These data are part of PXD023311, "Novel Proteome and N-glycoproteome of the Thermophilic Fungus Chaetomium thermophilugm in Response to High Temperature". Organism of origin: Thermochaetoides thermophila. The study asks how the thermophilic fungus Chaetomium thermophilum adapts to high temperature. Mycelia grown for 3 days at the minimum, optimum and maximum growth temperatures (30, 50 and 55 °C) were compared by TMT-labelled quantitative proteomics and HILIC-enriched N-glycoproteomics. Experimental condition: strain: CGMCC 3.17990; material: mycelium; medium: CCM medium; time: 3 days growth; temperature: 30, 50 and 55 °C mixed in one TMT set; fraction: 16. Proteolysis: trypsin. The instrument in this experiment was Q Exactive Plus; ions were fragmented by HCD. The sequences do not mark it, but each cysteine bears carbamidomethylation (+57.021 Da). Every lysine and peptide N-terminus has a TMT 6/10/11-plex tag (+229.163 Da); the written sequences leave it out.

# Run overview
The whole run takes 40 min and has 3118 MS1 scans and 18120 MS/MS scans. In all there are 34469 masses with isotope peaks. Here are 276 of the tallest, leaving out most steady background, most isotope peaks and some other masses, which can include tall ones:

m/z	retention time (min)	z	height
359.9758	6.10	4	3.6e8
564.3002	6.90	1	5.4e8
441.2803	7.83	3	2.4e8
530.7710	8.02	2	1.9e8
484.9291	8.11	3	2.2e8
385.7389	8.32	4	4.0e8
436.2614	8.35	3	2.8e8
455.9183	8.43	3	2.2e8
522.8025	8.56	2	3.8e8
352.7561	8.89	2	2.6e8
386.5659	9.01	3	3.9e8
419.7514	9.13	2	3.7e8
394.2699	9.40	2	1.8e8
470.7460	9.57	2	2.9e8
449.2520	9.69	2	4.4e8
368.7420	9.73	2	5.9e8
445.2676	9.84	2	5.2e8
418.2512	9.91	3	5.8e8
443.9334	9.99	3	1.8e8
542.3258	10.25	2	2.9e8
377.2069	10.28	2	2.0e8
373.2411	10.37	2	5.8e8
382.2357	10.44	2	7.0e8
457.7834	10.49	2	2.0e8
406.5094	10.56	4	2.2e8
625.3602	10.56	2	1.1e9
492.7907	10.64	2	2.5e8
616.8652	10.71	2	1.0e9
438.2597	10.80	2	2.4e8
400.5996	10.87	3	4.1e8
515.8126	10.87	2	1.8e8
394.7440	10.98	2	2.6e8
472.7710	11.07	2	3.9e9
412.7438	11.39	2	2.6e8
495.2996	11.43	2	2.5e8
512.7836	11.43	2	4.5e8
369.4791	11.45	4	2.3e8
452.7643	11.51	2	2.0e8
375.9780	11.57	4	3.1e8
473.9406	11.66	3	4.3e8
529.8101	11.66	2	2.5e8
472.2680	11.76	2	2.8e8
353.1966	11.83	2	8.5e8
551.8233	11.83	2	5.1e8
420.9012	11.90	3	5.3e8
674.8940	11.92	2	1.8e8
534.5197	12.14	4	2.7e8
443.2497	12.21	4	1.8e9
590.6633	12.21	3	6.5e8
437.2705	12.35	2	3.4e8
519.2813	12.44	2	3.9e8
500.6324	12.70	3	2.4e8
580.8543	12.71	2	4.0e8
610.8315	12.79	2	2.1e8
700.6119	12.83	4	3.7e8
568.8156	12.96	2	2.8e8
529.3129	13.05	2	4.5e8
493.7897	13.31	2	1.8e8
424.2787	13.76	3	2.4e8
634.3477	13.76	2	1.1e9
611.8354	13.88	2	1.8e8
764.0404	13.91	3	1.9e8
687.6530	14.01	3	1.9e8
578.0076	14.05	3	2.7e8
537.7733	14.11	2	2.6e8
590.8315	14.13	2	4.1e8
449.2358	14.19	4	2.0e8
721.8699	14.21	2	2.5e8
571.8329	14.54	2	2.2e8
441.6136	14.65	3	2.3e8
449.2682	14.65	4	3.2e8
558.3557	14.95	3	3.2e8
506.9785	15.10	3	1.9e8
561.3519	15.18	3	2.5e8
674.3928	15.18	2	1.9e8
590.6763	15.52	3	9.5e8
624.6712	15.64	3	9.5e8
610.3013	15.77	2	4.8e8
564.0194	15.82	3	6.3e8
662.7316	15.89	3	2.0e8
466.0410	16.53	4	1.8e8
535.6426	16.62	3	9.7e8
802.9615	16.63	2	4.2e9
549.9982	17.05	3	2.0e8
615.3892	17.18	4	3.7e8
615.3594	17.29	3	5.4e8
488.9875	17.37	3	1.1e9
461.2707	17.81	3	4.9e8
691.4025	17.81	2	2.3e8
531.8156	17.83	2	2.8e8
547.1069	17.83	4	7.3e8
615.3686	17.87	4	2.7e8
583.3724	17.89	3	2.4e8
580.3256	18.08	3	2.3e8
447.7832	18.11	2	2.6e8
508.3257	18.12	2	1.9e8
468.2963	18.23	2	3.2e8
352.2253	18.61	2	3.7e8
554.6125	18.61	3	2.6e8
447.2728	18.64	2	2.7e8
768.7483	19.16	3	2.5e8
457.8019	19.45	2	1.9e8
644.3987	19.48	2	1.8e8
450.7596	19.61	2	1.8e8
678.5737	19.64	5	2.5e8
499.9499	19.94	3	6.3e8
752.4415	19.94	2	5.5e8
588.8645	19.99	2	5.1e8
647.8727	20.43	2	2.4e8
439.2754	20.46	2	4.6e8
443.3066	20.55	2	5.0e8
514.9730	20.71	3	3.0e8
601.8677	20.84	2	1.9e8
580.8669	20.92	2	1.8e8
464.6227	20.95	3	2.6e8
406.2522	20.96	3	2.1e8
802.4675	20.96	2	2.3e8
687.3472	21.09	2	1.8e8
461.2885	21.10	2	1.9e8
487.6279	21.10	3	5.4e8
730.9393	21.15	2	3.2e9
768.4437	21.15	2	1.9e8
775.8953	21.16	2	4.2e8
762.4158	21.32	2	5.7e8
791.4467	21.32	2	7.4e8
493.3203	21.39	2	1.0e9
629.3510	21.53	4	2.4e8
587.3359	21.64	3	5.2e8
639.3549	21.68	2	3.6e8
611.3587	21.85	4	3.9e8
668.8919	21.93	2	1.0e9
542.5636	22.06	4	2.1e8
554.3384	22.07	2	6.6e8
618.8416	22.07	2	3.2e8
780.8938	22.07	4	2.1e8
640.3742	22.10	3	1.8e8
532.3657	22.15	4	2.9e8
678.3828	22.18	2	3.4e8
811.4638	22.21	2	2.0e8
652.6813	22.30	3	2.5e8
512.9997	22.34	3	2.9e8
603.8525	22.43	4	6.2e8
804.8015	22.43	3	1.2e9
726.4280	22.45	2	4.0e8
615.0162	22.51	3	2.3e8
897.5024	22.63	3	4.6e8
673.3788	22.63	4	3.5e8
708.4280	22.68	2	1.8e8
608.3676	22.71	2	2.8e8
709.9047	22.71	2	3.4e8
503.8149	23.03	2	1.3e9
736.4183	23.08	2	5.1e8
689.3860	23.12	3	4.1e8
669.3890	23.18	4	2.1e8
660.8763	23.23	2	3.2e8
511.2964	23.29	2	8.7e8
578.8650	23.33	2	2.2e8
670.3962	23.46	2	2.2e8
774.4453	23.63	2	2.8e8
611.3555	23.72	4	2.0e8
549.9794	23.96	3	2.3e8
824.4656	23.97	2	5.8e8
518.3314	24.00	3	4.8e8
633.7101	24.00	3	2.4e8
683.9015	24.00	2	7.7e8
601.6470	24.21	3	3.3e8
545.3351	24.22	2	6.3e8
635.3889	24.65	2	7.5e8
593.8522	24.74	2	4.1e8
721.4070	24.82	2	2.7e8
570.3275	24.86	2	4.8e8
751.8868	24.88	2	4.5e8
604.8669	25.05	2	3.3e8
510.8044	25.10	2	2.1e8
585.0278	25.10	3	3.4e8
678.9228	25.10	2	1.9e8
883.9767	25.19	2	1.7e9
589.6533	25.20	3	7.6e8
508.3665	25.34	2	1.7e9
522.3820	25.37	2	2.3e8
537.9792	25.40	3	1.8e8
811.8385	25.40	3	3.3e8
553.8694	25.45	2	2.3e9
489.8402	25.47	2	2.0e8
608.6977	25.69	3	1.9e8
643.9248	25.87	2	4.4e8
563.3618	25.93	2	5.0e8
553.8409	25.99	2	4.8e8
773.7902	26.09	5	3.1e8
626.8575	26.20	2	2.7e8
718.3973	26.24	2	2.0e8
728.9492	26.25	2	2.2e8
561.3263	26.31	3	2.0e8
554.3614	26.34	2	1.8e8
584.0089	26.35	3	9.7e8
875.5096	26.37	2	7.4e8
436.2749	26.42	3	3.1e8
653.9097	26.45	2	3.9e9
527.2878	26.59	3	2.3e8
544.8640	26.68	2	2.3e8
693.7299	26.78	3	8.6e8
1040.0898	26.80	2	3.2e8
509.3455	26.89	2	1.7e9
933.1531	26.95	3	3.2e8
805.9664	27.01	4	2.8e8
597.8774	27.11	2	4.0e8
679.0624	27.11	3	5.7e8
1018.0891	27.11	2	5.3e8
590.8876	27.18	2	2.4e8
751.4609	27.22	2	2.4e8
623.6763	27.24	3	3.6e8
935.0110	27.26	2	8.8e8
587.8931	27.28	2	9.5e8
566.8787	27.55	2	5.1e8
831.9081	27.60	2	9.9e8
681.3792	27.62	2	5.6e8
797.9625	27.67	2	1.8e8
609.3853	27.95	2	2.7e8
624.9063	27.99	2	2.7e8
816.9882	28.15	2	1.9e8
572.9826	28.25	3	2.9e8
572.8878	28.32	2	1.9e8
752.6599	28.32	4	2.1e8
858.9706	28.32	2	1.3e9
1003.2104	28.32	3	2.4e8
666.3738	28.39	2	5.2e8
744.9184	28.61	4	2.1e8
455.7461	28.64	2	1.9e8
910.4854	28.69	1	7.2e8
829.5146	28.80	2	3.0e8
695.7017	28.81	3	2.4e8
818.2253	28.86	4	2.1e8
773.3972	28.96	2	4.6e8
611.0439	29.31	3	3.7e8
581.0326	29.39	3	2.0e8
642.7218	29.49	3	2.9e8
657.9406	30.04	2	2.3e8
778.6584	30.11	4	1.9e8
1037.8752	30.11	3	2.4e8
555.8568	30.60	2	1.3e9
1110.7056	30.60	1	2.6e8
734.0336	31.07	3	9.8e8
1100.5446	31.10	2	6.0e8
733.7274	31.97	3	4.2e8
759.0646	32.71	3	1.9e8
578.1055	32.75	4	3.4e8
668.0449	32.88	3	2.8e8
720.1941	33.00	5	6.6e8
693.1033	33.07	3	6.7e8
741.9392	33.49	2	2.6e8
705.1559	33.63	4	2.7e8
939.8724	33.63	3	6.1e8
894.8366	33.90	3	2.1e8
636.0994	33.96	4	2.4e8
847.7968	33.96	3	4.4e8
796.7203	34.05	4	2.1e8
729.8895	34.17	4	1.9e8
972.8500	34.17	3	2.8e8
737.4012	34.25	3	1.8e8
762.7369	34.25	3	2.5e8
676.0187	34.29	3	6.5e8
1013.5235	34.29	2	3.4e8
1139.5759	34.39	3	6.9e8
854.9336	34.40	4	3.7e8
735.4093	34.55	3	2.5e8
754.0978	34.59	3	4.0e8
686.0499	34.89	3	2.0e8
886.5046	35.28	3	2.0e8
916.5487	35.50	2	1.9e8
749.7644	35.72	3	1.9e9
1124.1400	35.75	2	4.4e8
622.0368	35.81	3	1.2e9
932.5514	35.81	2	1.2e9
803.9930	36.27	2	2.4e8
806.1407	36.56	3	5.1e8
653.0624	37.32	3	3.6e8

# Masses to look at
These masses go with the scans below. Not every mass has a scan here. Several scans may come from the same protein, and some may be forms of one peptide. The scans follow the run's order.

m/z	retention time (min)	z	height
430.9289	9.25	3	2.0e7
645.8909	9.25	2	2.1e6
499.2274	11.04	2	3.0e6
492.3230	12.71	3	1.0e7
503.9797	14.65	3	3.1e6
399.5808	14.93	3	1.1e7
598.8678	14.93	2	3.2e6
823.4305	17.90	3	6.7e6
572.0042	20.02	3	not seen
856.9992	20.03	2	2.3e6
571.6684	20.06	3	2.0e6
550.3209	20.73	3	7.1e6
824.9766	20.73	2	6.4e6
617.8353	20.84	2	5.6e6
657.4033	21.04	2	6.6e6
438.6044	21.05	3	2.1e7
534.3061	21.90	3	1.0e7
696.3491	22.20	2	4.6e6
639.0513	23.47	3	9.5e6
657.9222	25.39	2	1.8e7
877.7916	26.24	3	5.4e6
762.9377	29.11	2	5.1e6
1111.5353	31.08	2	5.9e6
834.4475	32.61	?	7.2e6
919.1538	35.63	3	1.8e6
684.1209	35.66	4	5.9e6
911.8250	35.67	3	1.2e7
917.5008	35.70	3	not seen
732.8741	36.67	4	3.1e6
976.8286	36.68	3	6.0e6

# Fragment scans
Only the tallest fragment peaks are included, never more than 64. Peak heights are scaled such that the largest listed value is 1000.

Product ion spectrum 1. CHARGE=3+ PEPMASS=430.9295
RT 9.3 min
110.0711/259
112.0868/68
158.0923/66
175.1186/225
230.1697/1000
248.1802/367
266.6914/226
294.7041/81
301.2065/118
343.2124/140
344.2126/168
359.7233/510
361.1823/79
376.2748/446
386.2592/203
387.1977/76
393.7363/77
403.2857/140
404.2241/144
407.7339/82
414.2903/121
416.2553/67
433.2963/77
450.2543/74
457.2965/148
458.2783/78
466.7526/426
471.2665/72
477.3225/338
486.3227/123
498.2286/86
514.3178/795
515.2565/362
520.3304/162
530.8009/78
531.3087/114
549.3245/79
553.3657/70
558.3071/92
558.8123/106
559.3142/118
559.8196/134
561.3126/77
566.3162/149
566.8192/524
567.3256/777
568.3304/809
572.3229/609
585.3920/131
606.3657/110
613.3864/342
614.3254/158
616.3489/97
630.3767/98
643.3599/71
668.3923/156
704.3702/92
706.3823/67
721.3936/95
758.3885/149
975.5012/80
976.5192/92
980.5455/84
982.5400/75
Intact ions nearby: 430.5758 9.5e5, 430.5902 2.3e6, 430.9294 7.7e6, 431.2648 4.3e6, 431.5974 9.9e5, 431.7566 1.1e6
Rank 1: ALRDETK, probable
Source protein: Putative TATA binding protein interacting protein (CTHT_0027780, G0S784, Chaetomium thermophilum)
Fragment assignments: imm(R-NH3) 112.09, whole tag 230.17, b1 301.21, b4(2+) 343.21, y1 376.27, b5(2+) 407.73, b2 414.29, y2 477.32, b3-NH3 553.37, y3 606.37, b4-NH3 668.39, y4-NH3 704.37, y4 721.39

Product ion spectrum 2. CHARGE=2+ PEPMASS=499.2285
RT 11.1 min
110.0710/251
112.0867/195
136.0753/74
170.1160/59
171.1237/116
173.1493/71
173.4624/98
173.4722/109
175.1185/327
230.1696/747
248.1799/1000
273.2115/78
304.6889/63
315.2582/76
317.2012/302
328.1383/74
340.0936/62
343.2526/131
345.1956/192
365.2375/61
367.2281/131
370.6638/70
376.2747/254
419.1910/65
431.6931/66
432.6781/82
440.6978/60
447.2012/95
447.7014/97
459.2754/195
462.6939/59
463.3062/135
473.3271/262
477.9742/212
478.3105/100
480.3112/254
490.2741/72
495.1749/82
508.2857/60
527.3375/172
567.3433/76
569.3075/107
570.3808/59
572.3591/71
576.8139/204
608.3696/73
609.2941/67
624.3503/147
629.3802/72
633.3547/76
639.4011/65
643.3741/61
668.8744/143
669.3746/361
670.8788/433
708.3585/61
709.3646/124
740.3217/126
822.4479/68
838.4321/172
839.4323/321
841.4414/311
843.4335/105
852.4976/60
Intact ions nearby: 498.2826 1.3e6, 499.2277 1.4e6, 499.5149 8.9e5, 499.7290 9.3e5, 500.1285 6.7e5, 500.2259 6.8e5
Rank 1: unassigned

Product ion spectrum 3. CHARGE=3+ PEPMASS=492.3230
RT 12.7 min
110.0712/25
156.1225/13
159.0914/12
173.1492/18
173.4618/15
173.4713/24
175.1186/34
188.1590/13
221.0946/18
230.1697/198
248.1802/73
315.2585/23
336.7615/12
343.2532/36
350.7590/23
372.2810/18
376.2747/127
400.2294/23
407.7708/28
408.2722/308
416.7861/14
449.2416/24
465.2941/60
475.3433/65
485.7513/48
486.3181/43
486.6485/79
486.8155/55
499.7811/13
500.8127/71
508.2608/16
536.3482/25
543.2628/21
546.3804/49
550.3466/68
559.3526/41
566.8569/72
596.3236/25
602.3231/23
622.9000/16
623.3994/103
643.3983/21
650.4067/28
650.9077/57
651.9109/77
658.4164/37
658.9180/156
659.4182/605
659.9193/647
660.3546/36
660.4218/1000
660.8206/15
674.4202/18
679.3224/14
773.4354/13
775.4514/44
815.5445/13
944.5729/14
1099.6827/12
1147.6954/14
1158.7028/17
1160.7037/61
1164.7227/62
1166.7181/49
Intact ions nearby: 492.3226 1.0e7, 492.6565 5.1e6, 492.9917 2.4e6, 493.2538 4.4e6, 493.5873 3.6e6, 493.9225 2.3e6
Rank 1: LKDNAVK, secure
Source protein: Putative TATA binding protein interacting protein (CTHT_0027780, G0S784, Chaetomium thermophilum)
Fragment assignments: whole tag 230.17, a1 315.26, b1 343.25, b2(2+) 350.76, y1 376.27, b3(2+) 408.27, b4(2+) 465.29, y2 475.34, precursor-H2O(3+) 486.32, precursor-NH3(3+) 486.65, b5(2+) 500.81, y3 546.38, b6(2+) 550.35, y6(2+) 566.86, y4-NH3 643.40, y4 660.42, y5 775.45, b3 815.54, b6 1099.68

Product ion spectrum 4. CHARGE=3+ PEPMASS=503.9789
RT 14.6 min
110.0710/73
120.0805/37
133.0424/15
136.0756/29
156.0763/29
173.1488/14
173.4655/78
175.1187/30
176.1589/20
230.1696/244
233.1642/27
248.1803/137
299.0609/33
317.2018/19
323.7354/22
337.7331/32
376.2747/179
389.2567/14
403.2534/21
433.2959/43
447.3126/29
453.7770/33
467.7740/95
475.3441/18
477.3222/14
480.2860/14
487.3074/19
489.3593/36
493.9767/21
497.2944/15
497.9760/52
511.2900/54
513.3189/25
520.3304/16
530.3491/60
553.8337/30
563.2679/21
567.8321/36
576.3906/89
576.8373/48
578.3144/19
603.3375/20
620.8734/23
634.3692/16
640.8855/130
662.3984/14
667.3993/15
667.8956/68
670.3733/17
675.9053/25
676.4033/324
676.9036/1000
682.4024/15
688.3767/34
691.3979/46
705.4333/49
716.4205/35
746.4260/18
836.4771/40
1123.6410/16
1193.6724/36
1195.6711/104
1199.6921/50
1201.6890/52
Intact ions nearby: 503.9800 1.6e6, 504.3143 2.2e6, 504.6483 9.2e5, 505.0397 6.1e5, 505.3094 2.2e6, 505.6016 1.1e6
Rank 1: SKMESLK, secure
Source protein: Putative oxysterol binding protein (CTHT_0051110, G0SDA8, Chaetomium thermophilum)
Fragment assignments: whole tag 230.17, b1 317.20, b2(2+) 337.73, y1 376.27, b3(2+) 403.25, b4(2+) 467.77, y2 489.36, precursor-H2O(3+) 497.98, b5(2+) 511.29, b6(2+) 567.83, y3 576.39, y4 705.43, y5 836.48

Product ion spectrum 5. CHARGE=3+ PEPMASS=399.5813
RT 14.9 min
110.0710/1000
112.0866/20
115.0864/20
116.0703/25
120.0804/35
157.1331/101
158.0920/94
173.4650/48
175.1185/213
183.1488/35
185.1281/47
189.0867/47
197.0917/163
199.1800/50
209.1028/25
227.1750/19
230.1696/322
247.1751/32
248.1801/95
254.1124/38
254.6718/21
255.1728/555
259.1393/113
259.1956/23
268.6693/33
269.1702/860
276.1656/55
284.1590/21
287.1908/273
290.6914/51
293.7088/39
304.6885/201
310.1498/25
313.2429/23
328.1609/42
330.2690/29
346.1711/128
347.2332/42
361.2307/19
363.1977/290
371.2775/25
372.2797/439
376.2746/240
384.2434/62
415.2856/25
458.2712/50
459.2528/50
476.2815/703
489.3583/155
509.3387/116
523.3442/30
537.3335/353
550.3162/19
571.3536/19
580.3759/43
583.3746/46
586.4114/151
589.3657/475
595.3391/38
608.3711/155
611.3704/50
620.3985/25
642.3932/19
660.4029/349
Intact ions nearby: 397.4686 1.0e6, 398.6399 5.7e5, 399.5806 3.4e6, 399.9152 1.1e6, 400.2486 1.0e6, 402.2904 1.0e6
Rank 1: GLHAIISTR, secure
Source protein: Putative TATA binding protein interacting protein (CTHT_0027780, G0S784, Chaetomium thermophilum)
Fragment assignments: imm(H) 110.07, imm(R-NH3) 112.09, AI-CO internal 157.13, y1-NH3 158.09, y1 175.12, AI internal 185.13, ST internal 189.09, II-CO internal 199.18, HA internal 209.10, II internal 227.18, whole tag 230.17, y2-NH3 259.14, a1 259.20, b3(2+) 269.17, y2 276.17, b1 287.19, b4(2+) 304.69, y3-NH3 346.17, b5(2+) 361.23, y3 363.20, a2 372.28, y4-H2O 458.27, y4-NH3 459.25, y4 476.28, a3 509.34, b3 537.33, y5-H2O 571.35, a4 580.38, y5 589.37, b4 608.37, y6-H2O 642.39, y6 660.40

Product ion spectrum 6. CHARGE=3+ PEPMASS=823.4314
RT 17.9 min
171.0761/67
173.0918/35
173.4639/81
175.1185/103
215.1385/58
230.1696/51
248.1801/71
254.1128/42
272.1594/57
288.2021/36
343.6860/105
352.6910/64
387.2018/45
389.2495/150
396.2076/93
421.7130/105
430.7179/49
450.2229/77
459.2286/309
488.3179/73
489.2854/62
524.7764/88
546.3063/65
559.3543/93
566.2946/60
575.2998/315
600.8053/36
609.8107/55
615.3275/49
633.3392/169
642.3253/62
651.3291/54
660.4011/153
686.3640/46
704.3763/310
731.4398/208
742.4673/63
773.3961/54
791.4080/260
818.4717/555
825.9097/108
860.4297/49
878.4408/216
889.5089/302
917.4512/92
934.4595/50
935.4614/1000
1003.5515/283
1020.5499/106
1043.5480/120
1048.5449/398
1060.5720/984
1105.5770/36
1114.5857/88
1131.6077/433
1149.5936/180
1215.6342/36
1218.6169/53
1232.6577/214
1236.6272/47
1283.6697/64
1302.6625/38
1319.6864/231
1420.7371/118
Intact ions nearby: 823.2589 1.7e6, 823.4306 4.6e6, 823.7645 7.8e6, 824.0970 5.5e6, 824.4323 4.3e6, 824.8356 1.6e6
Rank 1: TSAGSASSGLTSTAGNASATAVTLR, secure
Source protein: Putative TATA binding protein interacting protein (CTHT_0027780, G0S784, Chaetomium thermophilum)
Fragment assignments: TA internal 173.09, y1 175.12, LT internal 215.14, whole tag 230.17, GLT internal 272.16, y2 288.20, y3 389.25, y4 488.32, b3 489.29, b4 546.31, y5 559.35, b5-H2O 615.33, b5 633.34, y6 660.40, b6-H2O 686.36, b6 704.38, y7 731.44, b7-H2O 773.40, b7 791.41, y8 818.47, b8-H2O 860.43, b8 878.44, y9 889.51, b9-H2O 917.45, b9 935.46, y10 1003.55, a10 1020.55, y11-NH3 1043.55, b10 1048.54, y11 1060.57, y12-NH3 1114.59, y12 1131.61, b11 1149.59, y13-NH3 1215.63, b12-H2O 1218.62, y13 1232.66, b12 1236.63, y14-NH3 1302.66, y14 1319.69, y15 1420.74

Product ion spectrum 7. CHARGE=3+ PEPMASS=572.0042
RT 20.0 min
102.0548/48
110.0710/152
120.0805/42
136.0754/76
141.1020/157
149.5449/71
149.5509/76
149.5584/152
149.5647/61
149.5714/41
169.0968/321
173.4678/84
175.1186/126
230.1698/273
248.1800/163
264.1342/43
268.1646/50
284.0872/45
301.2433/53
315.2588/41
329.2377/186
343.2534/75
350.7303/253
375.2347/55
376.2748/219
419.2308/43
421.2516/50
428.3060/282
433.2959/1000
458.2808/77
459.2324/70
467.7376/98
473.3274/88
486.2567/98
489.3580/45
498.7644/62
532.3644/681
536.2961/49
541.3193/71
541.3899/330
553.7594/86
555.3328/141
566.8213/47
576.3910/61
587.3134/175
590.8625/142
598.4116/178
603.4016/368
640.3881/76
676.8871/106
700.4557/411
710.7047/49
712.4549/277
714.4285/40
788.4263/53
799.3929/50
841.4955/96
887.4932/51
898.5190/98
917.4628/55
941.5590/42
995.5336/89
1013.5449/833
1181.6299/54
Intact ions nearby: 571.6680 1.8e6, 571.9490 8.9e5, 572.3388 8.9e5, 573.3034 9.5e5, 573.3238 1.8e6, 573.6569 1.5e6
Rank 1: VVLGNEGDPAVGK isolated at M+1, secure
Source protein: Phospholipase/carboxylesterase/thioesterase domain-containing protein (CTHT_0035650, G0S701, Chaetomium thermophilum)
Fragment assignments: imm(E) 102.05, PA-CO internal 141.10, PA internal 169.10, whole tag 230.17, PAV internal 268.16, a1 301.24, b1 329.24, y5(2+) 350.73, y1 376.27, b2 428.31, y2 433.30, y3 532.36, b3 541.39, b4 598.41, y4 603.40, y5 700.46, b5 712.45, b6 841.50, b7 898.52, b8-H2O 995.53, b8 1013.54, b10 1181.63

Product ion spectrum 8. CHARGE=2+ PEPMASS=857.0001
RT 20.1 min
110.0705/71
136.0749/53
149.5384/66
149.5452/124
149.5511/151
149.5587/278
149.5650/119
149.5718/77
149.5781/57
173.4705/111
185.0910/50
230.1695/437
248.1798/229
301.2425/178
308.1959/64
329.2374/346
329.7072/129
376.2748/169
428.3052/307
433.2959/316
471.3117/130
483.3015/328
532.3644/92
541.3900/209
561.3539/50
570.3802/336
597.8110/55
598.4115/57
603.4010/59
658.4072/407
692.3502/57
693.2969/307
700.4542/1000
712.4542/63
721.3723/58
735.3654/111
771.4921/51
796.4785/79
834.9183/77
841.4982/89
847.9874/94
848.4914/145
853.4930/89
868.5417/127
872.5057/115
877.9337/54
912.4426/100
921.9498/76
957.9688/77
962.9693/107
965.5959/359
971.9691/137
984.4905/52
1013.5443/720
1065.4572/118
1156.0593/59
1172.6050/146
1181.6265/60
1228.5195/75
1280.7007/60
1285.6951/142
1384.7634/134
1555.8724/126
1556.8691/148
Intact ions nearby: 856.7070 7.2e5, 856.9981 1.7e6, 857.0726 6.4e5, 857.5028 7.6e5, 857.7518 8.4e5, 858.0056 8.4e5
Rank 1: VVLGNEGDPAVGK, secure
Source protein: Phospholipase/carboxylesterase/thioesterase domain-containing protein (CTHT_0035650, G0S701, Chaetomium thermophilum)
Fragment assignments: whole tag 230.17, a1 301.24, b1 329.24, y1 376.27, b2 428.31, y2 433.30, y3 532.36, b3 541.39, b4 598.41, y4 603.40, y5 700.45, b5 712.45, b6 841.50, precursor-H2O(2+) 847.99, precursor-NH3(2+) 848.49, y7 872.51, b8 1013.54, y10 1172.61, b10 1181.63, b11 1280.70, y11 1285.70, y12 1384.76

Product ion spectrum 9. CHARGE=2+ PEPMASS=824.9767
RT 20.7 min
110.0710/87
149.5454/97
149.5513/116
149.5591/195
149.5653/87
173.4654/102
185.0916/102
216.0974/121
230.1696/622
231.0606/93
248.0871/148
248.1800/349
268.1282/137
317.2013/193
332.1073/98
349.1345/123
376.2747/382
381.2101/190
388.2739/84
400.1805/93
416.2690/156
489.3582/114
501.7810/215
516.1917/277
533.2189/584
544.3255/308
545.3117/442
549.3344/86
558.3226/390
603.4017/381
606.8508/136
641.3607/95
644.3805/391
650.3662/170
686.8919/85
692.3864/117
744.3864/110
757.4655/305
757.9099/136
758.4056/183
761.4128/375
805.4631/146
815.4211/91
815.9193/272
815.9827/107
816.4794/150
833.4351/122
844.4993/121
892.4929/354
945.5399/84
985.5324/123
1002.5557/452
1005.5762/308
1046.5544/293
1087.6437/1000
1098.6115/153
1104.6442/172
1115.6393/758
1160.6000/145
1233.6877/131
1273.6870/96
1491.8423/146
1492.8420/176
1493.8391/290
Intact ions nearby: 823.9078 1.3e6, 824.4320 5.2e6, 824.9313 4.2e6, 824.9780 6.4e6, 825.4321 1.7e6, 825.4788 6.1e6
Rank 1: SVEVLSSDNIK, secure
Source protein: Putative TATA binding protein interacting protein (CTHT_0027780, G0S784, Chaetomium thermophilum)
Fragment assignments: whole tag 230.17, b1 317.20, y1 376.27, a2 388.27, b2 416.27, y2 489.36, b3 545.31, y3 603.40, b4 644.38, b5 757.47, y5 805.46, b6 844.50, y6 892.49, y7 1005.58, b8 1046.55, y8 1104.64, b9 1160.60, y9 1233.69, b10 1273.69

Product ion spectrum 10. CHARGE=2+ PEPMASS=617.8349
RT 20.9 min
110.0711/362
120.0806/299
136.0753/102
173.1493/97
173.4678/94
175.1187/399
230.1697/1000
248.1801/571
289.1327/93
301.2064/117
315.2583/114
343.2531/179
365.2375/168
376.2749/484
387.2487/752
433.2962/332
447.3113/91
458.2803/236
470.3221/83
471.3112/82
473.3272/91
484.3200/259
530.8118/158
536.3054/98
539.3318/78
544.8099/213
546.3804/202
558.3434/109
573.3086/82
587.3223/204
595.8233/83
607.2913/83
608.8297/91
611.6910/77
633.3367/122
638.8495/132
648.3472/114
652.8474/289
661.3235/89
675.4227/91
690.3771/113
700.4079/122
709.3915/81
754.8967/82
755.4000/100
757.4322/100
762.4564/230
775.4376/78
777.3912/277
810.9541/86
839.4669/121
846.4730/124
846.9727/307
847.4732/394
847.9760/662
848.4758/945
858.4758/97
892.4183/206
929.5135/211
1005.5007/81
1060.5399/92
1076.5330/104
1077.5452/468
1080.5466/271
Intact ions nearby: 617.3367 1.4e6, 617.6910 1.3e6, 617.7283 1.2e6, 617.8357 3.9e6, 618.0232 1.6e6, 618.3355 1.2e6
Rank 1: IDEIGTAMR, secure
Source protein: Phosphomevalonate kinase (CTHT_0031080, G0S485, Chaetomium thermophilum)
Fragment assignments: y1 175.12, whole tag 230.17, y2-NH3 289.13, a1 315.26, b1 343.25, b2 458.28, b3 587.32, precursor-H2O(2+) 608.83, y6 648.35, b4 700.41, b5 757.43, y7 777.39, b6 858.48, y8 892.42, b7 929.51

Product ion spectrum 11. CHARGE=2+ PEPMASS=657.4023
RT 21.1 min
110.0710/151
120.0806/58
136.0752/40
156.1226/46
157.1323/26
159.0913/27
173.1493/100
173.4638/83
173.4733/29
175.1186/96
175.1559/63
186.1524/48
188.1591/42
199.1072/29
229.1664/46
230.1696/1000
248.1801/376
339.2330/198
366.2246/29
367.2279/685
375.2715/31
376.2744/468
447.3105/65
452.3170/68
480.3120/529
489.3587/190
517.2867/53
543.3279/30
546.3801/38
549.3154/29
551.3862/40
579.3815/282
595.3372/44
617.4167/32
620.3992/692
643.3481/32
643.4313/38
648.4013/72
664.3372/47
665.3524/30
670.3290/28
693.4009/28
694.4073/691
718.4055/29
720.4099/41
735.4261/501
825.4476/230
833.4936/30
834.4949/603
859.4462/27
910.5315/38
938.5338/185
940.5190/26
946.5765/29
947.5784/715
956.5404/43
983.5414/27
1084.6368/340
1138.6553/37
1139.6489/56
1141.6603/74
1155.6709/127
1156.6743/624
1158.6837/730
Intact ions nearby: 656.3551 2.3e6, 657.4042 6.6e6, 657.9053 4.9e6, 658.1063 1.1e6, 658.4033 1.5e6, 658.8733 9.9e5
Rank 1: HLVDMLK, secure
Source protein: Putative TATA binding protein interacting protein (CTHT_0027780, G0S784, Chaetomium thermophilum)
Fragment assignments: imm(H) 110.07, whole tag 230.17, a1 339.23, b1 367.23, y1 376.27, a2 452.32, b2 480.31, y2 489.36, a3 551.39, b3 579.38, y3 620.40, precursor-H2O(2+) 648.40, b4 694.41, y4-NH3 718.41, y4 735.43, b5 825.45, y5 834.49, a6 910.53, b6 938.53, y6 947.58

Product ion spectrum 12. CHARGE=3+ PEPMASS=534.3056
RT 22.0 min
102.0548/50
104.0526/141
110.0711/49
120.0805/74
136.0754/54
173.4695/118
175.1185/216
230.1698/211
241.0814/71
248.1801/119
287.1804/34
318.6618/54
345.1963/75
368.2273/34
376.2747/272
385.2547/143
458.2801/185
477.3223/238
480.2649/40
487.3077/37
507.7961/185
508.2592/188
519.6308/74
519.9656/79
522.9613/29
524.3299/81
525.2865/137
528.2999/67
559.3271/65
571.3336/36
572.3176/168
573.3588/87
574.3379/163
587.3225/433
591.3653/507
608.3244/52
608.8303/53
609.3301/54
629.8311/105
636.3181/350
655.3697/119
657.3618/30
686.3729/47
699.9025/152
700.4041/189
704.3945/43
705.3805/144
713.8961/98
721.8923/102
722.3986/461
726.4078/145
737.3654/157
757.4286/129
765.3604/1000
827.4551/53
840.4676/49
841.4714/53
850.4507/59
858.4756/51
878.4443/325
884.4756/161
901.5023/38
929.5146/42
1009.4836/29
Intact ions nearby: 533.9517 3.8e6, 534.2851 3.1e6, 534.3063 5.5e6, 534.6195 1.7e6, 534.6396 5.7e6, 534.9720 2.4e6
Compared with scan 10, the neutral mass is about 366.24 Da heavier. Recurring here: that scan's b2, b3, b4, b5, b6, b7 and y1.
Rank 1: IDEIGTAMRPLR, secure
Source protein: Phosphomevalonate kinase (CTHT_0031080, G0S485, Chaetomium thermophilum)
Fragment assignments: imm(E) 102.05, imm(M) 104.05, y1 175.12, whole tag 230.17, y3-NH3 368.23, y3 385.25, b2 458.28, y9(2+) 507.80, y4-NH3 524.33, precursor-H2O(3+) 528.30, a3 559.33, y10(2+) 572.32, b3 587.32, b9(2+) 608.83, b9(2+) iso1 609.33, y11(2+) 629.83, y5-NH3 655.37, b10(2+) 657.36, b4 700.40, b11-NH3(2+) 705.38, b11(2+) 713.90, y6-NH3 726.41, b5 757.43, y7-NH3 827.46, b6-H2O 840.47, b6-H2O iso1 841.47, b6 858.48, y8-NH3 884.48, y8 901.50, b7 929.51
Likely interfering peptide: DYQELMNTK [z=3] - y1 376.27, y2 477.32, b2 508.26, y3 591.37, b3 636.32, b4 765.36, b5 878.44, b6 1009.48

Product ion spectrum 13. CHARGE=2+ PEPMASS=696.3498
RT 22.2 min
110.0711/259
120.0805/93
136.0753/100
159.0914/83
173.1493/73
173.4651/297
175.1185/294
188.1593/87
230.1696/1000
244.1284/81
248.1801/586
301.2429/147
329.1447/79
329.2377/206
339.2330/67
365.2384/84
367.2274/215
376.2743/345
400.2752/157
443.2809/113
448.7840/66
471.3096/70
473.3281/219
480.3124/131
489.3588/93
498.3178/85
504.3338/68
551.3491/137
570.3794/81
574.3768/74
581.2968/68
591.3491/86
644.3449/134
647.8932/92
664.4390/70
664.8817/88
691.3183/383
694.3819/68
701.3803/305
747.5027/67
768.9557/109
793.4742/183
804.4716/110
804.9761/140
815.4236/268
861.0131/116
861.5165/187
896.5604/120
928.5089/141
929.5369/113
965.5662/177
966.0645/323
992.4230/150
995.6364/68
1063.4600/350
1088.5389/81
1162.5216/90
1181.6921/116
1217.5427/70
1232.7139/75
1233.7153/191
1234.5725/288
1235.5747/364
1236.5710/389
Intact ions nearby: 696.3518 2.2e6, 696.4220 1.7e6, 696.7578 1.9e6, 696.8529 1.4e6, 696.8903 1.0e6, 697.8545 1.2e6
Rank 1: VAWDNLCER, secure
Source protein: tRNA a64-2'-o-ribosylphosphate transferase-like protein (CTHT_0065760, G0SGB8, Chaetomium thermophilum)
Fragment assignments: imm(W) 159.09, y1 175.12, whole tag 230.17, a1 301.24, b1 329.24, b2 400.28, y5 691.32, b4 701.38, b5 815.42, b6 928.51, y7 992.42, y8 1063.46, b7 1088.54

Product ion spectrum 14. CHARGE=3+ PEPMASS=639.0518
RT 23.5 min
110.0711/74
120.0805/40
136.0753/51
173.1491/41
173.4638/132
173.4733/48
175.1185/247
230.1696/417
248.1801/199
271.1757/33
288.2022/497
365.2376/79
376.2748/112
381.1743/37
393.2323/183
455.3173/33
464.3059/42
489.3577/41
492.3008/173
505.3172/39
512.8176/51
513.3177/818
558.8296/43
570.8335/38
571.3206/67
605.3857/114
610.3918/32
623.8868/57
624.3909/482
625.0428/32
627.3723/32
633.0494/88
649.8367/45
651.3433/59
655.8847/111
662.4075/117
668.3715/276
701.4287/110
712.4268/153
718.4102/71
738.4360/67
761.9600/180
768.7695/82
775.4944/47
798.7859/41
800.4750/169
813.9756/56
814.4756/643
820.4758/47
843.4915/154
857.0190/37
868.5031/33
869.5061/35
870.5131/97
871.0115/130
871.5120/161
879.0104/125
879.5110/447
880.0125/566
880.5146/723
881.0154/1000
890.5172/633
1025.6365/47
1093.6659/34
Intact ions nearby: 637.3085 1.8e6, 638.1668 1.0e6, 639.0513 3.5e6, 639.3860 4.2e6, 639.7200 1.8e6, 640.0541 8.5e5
Rank 1: YVLGLDKPGPELR, secure
Source protein: Nudix hydrolase domain-containing protein (CTHT_0074180, G0SI19, Chaetomium thermophilum)
Fragment assignments: imm(Y) 136.08, y1 175.12, whole tag 230.17, y2-NH3 271.18, y2 288.20, a1 365.24, PGPE internal 381.17, b1 393.23, KP internal 455.32, a2 464.31, b2 492.30, y7(2+) 513.32, y8(2+) 570.83, y5 571.32, b3 605.39, b7(2+) 624.39, y9(2+) 627.37, precursor-H2O(3+) 633.05, y6-NH3 651.34, y10(2+) 655.88, b4 662.41, y6 668.37, b9(2+) 701.43, y11(2+) 712.43, y12(2+) 761.96, b5 775.49, b11(2+) 814.48, b12(2+) 871.01, b12(2+) iso1 871.51, b6 890.52, y7 1025.64

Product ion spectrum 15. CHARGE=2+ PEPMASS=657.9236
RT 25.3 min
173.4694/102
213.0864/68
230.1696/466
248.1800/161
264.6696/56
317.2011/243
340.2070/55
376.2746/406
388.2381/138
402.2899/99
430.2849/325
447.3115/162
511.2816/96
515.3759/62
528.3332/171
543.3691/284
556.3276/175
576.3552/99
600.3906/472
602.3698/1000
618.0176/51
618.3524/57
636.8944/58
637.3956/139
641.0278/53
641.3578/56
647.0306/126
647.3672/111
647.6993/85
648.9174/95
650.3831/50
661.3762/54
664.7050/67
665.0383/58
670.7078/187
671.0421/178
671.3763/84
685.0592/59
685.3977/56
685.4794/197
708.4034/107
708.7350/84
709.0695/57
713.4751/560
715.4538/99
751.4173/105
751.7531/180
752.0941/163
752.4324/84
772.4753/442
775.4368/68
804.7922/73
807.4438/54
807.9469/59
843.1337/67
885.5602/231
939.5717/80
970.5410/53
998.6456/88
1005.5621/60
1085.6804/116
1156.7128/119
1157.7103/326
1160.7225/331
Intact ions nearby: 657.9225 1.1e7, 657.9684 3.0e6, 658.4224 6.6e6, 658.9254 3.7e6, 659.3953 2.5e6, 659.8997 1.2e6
Rank 1: SLLGLPEK, secure
Source protein: Rhomboid family membrane protein (CTHT_0066470, G0SGI7, Chaetomium thermophilum)
Fragment assignments: whole tag 230.17, b1 317.20, y1 376.27, a2 402.29, b2 430.28, a3 515.38, b3 543.37, b4 600.39, y3 602.37, precursor-H2O(2+) 648.92, a5 685.48, b5 713.48, y4 715.45, y5 772.48, y6 885.56, b7 939.57, y7 998.65

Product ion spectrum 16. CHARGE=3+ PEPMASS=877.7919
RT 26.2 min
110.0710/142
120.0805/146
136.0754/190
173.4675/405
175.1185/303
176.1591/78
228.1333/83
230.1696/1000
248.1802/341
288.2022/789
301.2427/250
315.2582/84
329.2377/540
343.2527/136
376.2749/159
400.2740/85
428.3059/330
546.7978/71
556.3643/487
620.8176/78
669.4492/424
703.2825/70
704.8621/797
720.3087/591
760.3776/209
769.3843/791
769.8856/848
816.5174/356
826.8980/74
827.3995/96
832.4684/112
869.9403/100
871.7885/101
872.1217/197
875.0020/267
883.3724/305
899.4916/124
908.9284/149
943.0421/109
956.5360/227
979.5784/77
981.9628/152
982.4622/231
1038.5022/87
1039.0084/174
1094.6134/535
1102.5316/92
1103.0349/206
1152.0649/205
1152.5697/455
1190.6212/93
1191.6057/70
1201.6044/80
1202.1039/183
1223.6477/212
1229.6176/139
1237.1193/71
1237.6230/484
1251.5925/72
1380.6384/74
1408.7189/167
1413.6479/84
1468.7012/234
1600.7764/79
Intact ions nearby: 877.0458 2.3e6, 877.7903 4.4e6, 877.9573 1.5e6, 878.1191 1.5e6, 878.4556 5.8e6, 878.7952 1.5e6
Rank 1: VVQLFYDEPAKYPGCSGSR, secure
Source protein: Putative oxysterol binding protein (CTHT_0051110, G0SDA8, Chaetomium thermophilum)
Fragment assignments: imm(F) 120.08, imm(Y) 136.08, y1 175.12, VQ internal 228.13, whole tag 230.17, a1 301.24, b1 329.24, b2 428.31, b3 556.36, y9(2+) 620.82, b4 669.45, y7-NH3 703.28, y11(2+) 704.86, y7 720.31, y12-H2O(2+) 760.38, y12(2+) 769.38, y12(2+) iso1 769.89, b5 816.52, y13(2+) 826.90, y13(2+) iso1 827.40, precursor-H2O(3+) 871.79, precursor-NH3(3+) 872.12, b11(2+) 875.00, y8 883.37, b12(2+) 956.54, b6 979.58, y15(2+) 981.96, y15(2+) iso1 982.46, y16(2+) 1038.50, y16(2+) iso1 1039.01, b7 1094.61, y17(2+) 1102.53, y17(2+) iso1 1103.03, y18(2+) 1152.06, y18(2+) iso1 1152.57, b8 1223.65, y11 1408.72

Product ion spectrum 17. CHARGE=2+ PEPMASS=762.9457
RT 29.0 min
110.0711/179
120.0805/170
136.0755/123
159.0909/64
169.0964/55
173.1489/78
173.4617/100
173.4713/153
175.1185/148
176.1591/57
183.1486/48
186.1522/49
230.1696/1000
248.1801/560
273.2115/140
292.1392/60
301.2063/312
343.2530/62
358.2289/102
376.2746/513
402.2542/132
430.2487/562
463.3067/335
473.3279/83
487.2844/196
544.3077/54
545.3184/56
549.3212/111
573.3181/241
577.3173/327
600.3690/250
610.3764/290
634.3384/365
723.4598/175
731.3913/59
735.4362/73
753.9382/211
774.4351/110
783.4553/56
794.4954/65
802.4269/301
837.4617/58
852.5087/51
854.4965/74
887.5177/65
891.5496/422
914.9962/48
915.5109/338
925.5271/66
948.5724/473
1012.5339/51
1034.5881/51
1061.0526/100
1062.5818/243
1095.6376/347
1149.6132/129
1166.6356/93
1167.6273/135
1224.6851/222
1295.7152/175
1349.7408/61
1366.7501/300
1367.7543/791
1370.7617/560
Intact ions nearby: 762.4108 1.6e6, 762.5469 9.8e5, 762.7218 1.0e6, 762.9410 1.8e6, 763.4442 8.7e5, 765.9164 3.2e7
Rank 1: AEFGPALFSK, secure
Source protein: BRO1 domain-containing protein (CTHT_0020270, G0S3A2, Chaetomium thermophilum)
Fragment assignments: imm(F) 120.08, PA internal 169.10, whole tag 230.17, a1 273.21, b1 301.21, y1 376.27, a2 402.25, b2 430.25, y2 463.31, a3 549.32, b3 577.32, y3 610.38, b4 634.34, y4 723.46, b5 731.39, precursor-H2O(2+) 753.94, a6 774.44, y5 794.50, b6 802.43, a7 887.52, y6 891.55, b7 915.51, y7 948.57, a8 1034.59, b8 1062.58, y8 1095.64, b9 1149.61, y9 1224.69

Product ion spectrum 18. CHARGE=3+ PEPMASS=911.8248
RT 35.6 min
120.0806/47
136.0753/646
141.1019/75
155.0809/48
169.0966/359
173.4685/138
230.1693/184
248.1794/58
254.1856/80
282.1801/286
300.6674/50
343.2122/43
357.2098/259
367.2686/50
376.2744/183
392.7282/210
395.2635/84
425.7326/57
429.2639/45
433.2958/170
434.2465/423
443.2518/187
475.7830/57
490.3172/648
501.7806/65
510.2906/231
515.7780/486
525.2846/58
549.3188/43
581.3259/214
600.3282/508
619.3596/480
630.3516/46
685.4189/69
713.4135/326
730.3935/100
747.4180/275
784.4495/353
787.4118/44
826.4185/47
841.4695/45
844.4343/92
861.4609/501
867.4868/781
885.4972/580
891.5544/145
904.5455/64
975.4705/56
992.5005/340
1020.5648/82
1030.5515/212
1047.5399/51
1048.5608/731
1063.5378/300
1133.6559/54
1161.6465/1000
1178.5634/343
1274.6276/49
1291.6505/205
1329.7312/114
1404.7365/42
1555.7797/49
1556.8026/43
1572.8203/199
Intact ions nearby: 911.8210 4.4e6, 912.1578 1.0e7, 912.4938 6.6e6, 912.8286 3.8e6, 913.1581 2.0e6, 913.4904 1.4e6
Rank 1: AGAGNIATYLPAILDAMNQEGGK, secure
Source protein: Putative TATA binding protein interacting protein (CTHT_0027780, G0S784, Chaetomium thermophilum)
Fragment assignments: imm(Y) 136.08, PA-CO internal 141.10, PA internal 169.10, whole tag 230.17, LPA internal 282.18, y1 376.27, LPAI internal 395.26, b3 429.26, y2 433.30, y3 490.32, PAILD internal 510.29, PAILDA internal 581.33, b5 600.33, y4 619.36, a6 685.42, b6 713.41, y5-NH3 730.39, y5 747.42, b7 784.45, y6-NH3 844.43, y6 861.46, b8-H2O 867.49, b8 885.50, y7-NH3 975.47, y7 992.50, a9 1020.56, b9-H2O 1030.55, b9 1048.56, y8 1063.54, a10 1133.66, b10 1161.65, y9 1178.56, y10-NH3 1274.63, y10 1291.65, b12 1329.73, y11 1404.74, y13 1572.82

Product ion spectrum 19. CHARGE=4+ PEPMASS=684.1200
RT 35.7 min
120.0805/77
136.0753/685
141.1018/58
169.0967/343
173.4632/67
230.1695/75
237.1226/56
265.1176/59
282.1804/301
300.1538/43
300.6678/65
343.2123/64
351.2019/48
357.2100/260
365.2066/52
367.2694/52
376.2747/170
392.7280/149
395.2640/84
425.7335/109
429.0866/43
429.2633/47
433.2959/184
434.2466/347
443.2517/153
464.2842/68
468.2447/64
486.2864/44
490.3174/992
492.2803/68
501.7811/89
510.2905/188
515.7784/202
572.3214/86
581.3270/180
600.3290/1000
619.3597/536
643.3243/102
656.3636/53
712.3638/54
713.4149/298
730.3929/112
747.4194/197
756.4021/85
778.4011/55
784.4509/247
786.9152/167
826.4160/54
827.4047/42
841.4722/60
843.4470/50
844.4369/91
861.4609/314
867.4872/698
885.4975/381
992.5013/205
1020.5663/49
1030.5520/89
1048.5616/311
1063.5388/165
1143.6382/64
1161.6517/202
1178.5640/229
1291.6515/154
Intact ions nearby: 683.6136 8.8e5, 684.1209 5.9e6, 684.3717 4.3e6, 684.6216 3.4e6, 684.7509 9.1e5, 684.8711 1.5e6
The same neutral mass as scan 18, at another charge and at about the same time. Recurring here: scan 18's y3, y4, y5, y6, y7, y8, y9 and y10.
Rank 1: AGAGNIATYLPAILDAMNQEGGK, secure
Source protein: Putative TATA binding protein interacting protein (CTHT_0027780, G0S784, Chaetomium thermophilum)
Fragment assignments: imm(Y) 136.08, PA-CO internal 141.10, PA internal 169.10, whole tag 230.17, TY-CO internal 237.12, TY internal 265.12, LPA internal 282.18, LDA internal 300.15, y5-H2O(2+) 365.21, y1 376.27, LPAI internal 395.26, b3 429.26, y2 433.30, b4 486.29, y3 490.32, PAILD internal 510.29, PAILDA internal 581.33, b5 600.33, y4 619.36, b6 713.41, y5-NH3 730.39, y5 747.42, y13-NH3(2+) 778.40, b7 784.45, y13(2+) 786.92, y6-NH3 844.44, y6 861.46, b8-H2O 867.49, b8 885.50, y7 992.50, a9 1020.57, b9-H2O 1030.55, b9 1048.56, y8 1063.54, b10-H2O 1143.64, b10 1161.65, y9 1178.56, y10 1291.65

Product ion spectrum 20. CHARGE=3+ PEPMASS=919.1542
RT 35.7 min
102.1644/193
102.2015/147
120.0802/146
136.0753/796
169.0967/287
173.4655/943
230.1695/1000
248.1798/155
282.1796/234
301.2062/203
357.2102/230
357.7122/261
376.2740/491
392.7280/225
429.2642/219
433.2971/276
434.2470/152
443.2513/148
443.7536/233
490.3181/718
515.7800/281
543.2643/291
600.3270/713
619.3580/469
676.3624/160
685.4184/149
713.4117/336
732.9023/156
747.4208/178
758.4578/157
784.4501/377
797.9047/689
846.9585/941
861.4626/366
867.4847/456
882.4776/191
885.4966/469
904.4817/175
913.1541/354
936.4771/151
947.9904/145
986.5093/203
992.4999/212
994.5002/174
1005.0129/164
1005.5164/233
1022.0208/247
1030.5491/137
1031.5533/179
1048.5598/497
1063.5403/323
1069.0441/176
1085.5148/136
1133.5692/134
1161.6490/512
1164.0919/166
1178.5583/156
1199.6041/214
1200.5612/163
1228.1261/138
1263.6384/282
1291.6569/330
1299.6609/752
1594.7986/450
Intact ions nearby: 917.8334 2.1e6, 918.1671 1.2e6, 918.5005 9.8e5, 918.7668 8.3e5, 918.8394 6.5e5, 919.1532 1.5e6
Against scan 18, the neutral mass is about 21.99 Da heavier. The peaks in common include that scan's y1, y2, y3, y4, y5, y6, y7 and y8. Shifted by that mass: that scan's y9 to 1200.56, y13 to 1594.80.
Rank 1: AGAGNIATYLPAILDAMNQEGGK + a sodium ion in place of a proton (+21.982 Da) (site open), probable
Source protein: Putative TATA binding protein interacting protein (CTHT_0027780, G0S784, Chaetomium thermophilum)
Fragment assignments: imm(Y) 136.08, PA internal 169.10, whole tag 230.17, LPA internal 282.18, b1 301.21, y1 376.27, b3 429.26, y2 433.30, y3 490.32, b5 600.33, y4 619.36, a6 685.42, b6 713.41, y5 747.42, b7 784.45, y13(2+) 797.90, y6 861.46, b8-H2O 867.48, b8 885.50, precursor-H2O(3+) 913.15, y16(2+) 986.51, y7 992.50, y17(2+) 1022.02, b9-H2O 1030.55, b9 1048.56, y8 1063.54, b10 1161.65, y20(2+) 1164.09, y21(2+) 1199.60, y9 1200.56, y22(2+) 1228.13, y13 1594.80

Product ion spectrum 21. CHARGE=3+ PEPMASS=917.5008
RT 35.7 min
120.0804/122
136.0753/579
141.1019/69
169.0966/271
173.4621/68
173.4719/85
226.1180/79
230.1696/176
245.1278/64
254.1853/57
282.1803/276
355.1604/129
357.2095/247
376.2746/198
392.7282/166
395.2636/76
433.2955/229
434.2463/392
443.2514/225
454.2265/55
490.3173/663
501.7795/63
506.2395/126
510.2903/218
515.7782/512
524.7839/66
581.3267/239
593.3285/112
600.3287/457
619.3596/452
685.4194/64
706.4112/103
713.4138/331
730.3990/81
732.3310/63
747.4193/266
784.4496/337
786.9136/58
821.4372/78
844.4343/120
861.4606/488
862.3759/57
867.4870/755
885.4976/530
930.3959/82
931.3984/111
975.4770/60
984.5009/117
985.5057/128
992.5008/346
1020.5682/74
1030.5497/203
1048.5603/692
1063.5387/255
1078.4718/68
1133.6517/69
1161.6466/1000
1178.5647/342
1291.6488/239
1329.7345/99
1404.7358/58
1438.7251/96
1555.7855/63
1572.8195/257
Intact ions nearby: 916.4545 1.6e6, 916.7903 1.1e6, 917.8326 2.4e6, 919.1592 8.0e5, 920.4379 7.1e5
Rank 1: AGAGNIATYLP(ox)AILDAMNQEGGK isolated at M+1, probable
Source protein: Putative TATA binding protein interacting protein (CTHT_0027780, G0S784, Chaetomium thermophilum)
Fragment assignments: imm(Y) 136.08, whole tag 230.17, y1 376.27, y2 433.30, y3 490.32, b5 600.33, y4 619.36, a6 685.42, b6 713.41, y5 747.42, b7 784.45, y6-NH3 844.43, y6 861.46, b8-H2O 867.49, b8 885.50, y7-NH3 975.48, y7 992.50, a9 1020.57, b9-H2O 1030.55, b9 1048.56, y8 1063.54, a10 1133.65, b10 1161.65, y9 1178.56, y10 1291.65, y11 1404.74

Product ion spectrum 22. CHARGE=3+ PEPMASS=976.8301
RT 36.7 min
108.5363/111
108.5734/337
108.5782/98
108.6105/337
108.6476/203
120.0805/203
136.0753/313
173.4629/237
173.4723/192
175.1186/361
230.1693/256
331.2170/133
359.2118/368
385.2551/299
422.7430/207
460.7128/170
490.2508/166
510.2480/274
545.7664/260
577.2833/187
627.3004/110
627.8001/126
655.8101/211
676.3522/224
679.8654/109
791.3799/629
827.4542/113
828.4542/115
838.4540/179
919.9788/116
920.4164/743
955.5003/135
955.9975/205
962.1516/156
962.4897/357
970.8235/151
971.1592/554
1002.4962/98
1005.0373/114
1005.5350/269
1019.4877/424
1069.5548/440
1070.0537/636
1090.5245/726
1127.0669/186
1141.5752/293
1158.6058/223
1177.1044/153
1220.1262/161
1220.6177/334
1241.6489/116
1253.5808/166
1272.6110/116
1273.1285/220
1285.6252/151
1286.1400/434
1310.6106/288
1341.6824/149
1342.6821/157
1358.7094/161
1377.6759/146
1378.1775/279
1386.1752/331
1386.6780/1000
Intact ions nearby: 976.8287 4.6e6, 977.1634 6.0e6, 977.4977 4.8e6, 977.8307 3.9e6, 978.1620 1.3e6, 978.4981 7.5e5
Rank 1: EMSVDEVAYGFLTVANEAMTRPIR, secure
Source protein: Putative oxysterol binding protein (CTHT_0051110, G0SDA8, Chaetomium thermophilum)
Fragment assignments: imm(F) 120.08, imm(Y) 136.08, y1 175.12, whole tag 230.17, a1 331.22, b1 359.21, y3 385.26, y7(2+) 422.74, b2 490.25, b3 577.28, b4 676.35, y12(2+) 679.87, b5 791.38, y7-NH3 827.45, y7-NH3 iso1 828.45, y15(2+) 838.45, y16(2+) 919.98, b6 920.42, y17(2+) 955.50, y17(2+) iso1 956.00, precursor-H2O(3+) 970.82, precursor-NH3(3+) 971.16, y18(2+) 1005.04, y18(2+) iso1 1005.54, b7 1019.49, y19(2+) 1069.55, y19(2+) iso1 1070.05, b8 1090.52, y20(2+) 1127.07, y10-NH3 1141.58, y10 1158.61, y22(2+) 1220.13, y22(2+) iso1 1220.62, b9 1253.58, b21(2+) 1272.61, y23(2+) 1285.63, b10 1310.61, y12-NH3 1341.68, y12-NH3 iso1 1342.68, y12 1358.71, b23(2+) 1377.68, b23(2+) iso1 1378.18

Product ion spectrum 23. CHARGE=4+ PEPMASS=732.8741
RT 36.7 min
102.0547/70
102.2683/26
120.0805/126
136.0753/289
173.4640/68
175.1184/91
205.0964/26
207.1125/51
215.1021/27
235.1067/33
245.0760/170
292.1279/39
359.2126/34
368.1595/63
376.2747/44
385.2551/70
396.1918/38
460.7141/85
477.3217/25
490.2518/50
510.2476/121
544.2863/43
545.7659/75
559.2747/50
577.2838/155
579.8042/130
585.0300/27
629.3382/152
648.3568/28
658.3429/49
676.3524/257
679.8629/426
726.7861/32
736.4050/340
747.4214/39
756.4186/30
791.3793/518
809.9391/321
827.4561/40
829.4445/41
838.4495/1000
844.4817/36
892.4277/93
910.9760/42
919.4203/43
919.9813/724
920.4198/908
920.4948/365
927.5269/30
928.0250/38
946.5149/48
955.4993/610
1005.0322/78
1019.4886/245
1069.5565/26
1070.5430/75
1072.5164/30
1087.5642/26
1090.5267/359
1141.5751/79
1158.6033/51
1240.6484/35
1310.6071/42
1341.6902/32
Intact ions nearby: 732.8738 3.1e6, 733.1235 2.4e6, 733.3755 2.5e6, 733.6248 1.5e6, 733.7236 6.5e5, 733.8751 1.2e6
The same neutral mass as scan 22, at another charge and at about the same time. Shared peaks include scan 22's y3, y10, y12(2+), y15(2+), y16(2+), y17(2+), y18(2+) and y19(2+).
Rank 1: EMSVDEVAYGFLTVANEAMTRPIR, secure
Source protein: Putative oxysterol binding protein (CTHT_0051110, G0SDA8, Chaetomium thermophilum)
Fragment assignments: imm(E) 102.05, imm(F) 120.08, imm(Y) 136.08, y1 175.12, GF internal 205.10, AY-CO internal 207.11, VD internal 215.10, AY internal 235.11, DE internal 245.08, AYG internal 292.13, b1 359.21, YGF internal 368.16, y3 385.26, b2 490.25, y9(2+) 544.29, b3-H2O 559.27, b3 577.28, y10(2+) 579.80, y11(2+) 629.34, a4 648.36, b4-H2O 658.34, b4 676.35, y12(2+) 679.86, y13(2+) 736.41, y6-NH3 756.42, b5 791.38, y14(2+) 809.94, y7-NH3 827.46, y15-H2O(2+) 829.44, y15(2+) 838.45, y7 844.48, a6 892.43, y16-H2O(2+) 910.98, y16(2+) 919.98, b6 920.42, y17(2+) 955.50, y18(2+) 1005.03, b7 1019.49, y19(2+) 1069.56, y9-NH3 1070.54, b8-H2O 1072.52, y9 1087.56, b8 1090.53, y10-NH3 1141.58, y10 1158.60, y11-NH3 1240.65, b10 1310.61, y12-NH3 1341.69

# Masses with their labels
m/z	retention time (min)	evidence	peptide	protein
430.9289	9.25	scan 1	ALRDETK	Putative TATA binding protein interacting protein (G0S784)
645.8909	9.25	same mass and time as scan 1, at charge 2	ALRDETK	Putative TATA binding protein interacting protein (G0S784)
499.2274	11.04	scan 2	unknown	-
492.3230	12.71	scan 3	LKDNAVK	Putative TATA binding protein interacting protein (G0S784)
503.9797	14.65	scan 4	SKMESLK	Putative oxysterol binding protein (G0SDA8)
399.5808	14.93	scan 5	GLHAIISTR	Putative TATA binding protein interacting protein (G0S784)
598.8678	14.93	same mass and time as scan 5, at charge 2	GLHAIISTR	Putative TATA binding protein interacting protein (G0S784)
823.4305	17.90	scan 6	TSAGSASSGLTSTAGNASATAVTLR	Putative TATA binding protein interacting protein (G0S784)
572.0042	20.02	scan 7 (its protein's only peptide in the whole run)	VVLGNEGDPAVGK isolated at M+1	Phospholipase/carboxylesterase/thioesterase domain-containing protein (G0S701) (rests on one peptide)
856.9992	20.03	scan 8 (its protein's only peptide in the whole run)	VVLGNEGDPAVGK	Phospholipase/carboxylesterase/thioesterase domain-containing protein (G0S701) (rests on one peptide)
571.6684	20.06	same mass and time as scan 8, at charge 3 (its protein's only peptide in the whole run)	VVLGNEGDPAVGK	Phospholipase/carboxylesterase/thioesterase domain-containing protein (G0S701) (rests on one peptide)
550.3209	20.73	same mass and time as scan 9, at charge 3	SVEVLSSDNIK	Putative TATA binding protein interacting protein (G0S784)
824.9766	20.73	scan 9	SVEVLSSDNIK	Putative TATA binding protein interacting protein (G0S784)
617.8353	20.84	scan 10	IDEIGTAMR	Phosphomevalonate kinase (G0S485)
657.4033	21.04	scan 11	HLVDMLK	Putative TATA binding protein interacting protein (G0S784)
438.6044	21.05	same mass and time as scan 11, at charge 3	HLVDMLK	Putative TATA binding protein interacting protein (G0S784)
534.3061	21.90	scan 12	IDEIGTAMRPLR	Phosphomevalonate kinase (G0S485)
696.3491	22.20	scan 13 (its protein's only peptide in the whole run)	VAWDNLCER	tRNA a64-2'-o-ribosylphosphate transferase-like protein (G0SGB8) (rests on one peptide)
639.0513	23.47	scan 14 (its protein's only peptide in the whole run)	YVLGLDKPGPELR	Nudix hydrolase domain-containing protein (G0SI19) (rests on one peptide)
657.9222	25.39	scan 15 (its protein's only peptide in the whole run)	SLLGLPEK	Rhomboid family membrane protein (G0SGI7) (rests on one peptide)
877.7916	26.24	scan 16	VVQLFYDEPAKYPGCSGSR	Putative oxysterol binding protein (G0SDA8)
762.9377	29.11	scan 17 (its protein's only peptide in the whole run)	AEFGPALFSK	BRO1 domain-containing protein (G0S3A2) (rests on one peptide)
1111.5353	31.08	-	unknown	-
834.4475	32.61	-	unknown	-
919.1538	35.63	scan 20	AGAGNIATYLPAILDAMNQEGGK with a sodium ion in place of a proton (+21.982 Da); the site is not settled	Putative TATA binding protein interacting protein (G0S784)
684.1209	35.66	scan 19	AGAGNIATYLPAILDAMNQEGGK	Putative TATA binding protein interacting protein (G0S784)
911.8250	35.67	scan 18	AGAGNIATYLPAILDAMNQEGGK	Putative TATA binding protein interacting protein (G0S784)
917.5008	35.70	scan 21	AGAGNIATYLP(ox)AILDAMNQEGGK isolated at M+1	Putative TATA binding protein interacting protein (G0S784)
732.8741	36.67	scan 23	EMSVDEVAYGFLTVANEAMTRPIR	Putative oxysterol binding protein (G0SDA8)
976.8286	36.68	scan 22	EMSVDEVAYGFLTVANEAMTRPIR	Putative oxysterol binding protein (G0SDA8)

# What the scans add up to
- Scans 1, 3, 5, 6, 9, 11, 18, 19, 20 and 21: 7 peptides of Putative TATA binding protein interacting protein (CTHT_0027780, G0S784, Chaetomium thermophilum). These scans cover residues 244-254, 403-411, 586-610, 995-1017, 1119-1125, 1270-1276 and 1340-1346 of its 1353 residues.
- Scans 4, 16, 22 and 23: 3 peptides of Putative oxysterol binding protein (CTHT_0051110, G0SDA8, Chaetomium thermophilum). These scans cover residues 1507-1530, 1612-1618 and 1965-1983 of its 2394 residues.
- Scans 10 and 12: 2 peptides of Phosphomevalonate kinase (CTHT_0031080, G0S485, Chaetomium thermophilum). These scans cover residues 365-376 of its 479 residues.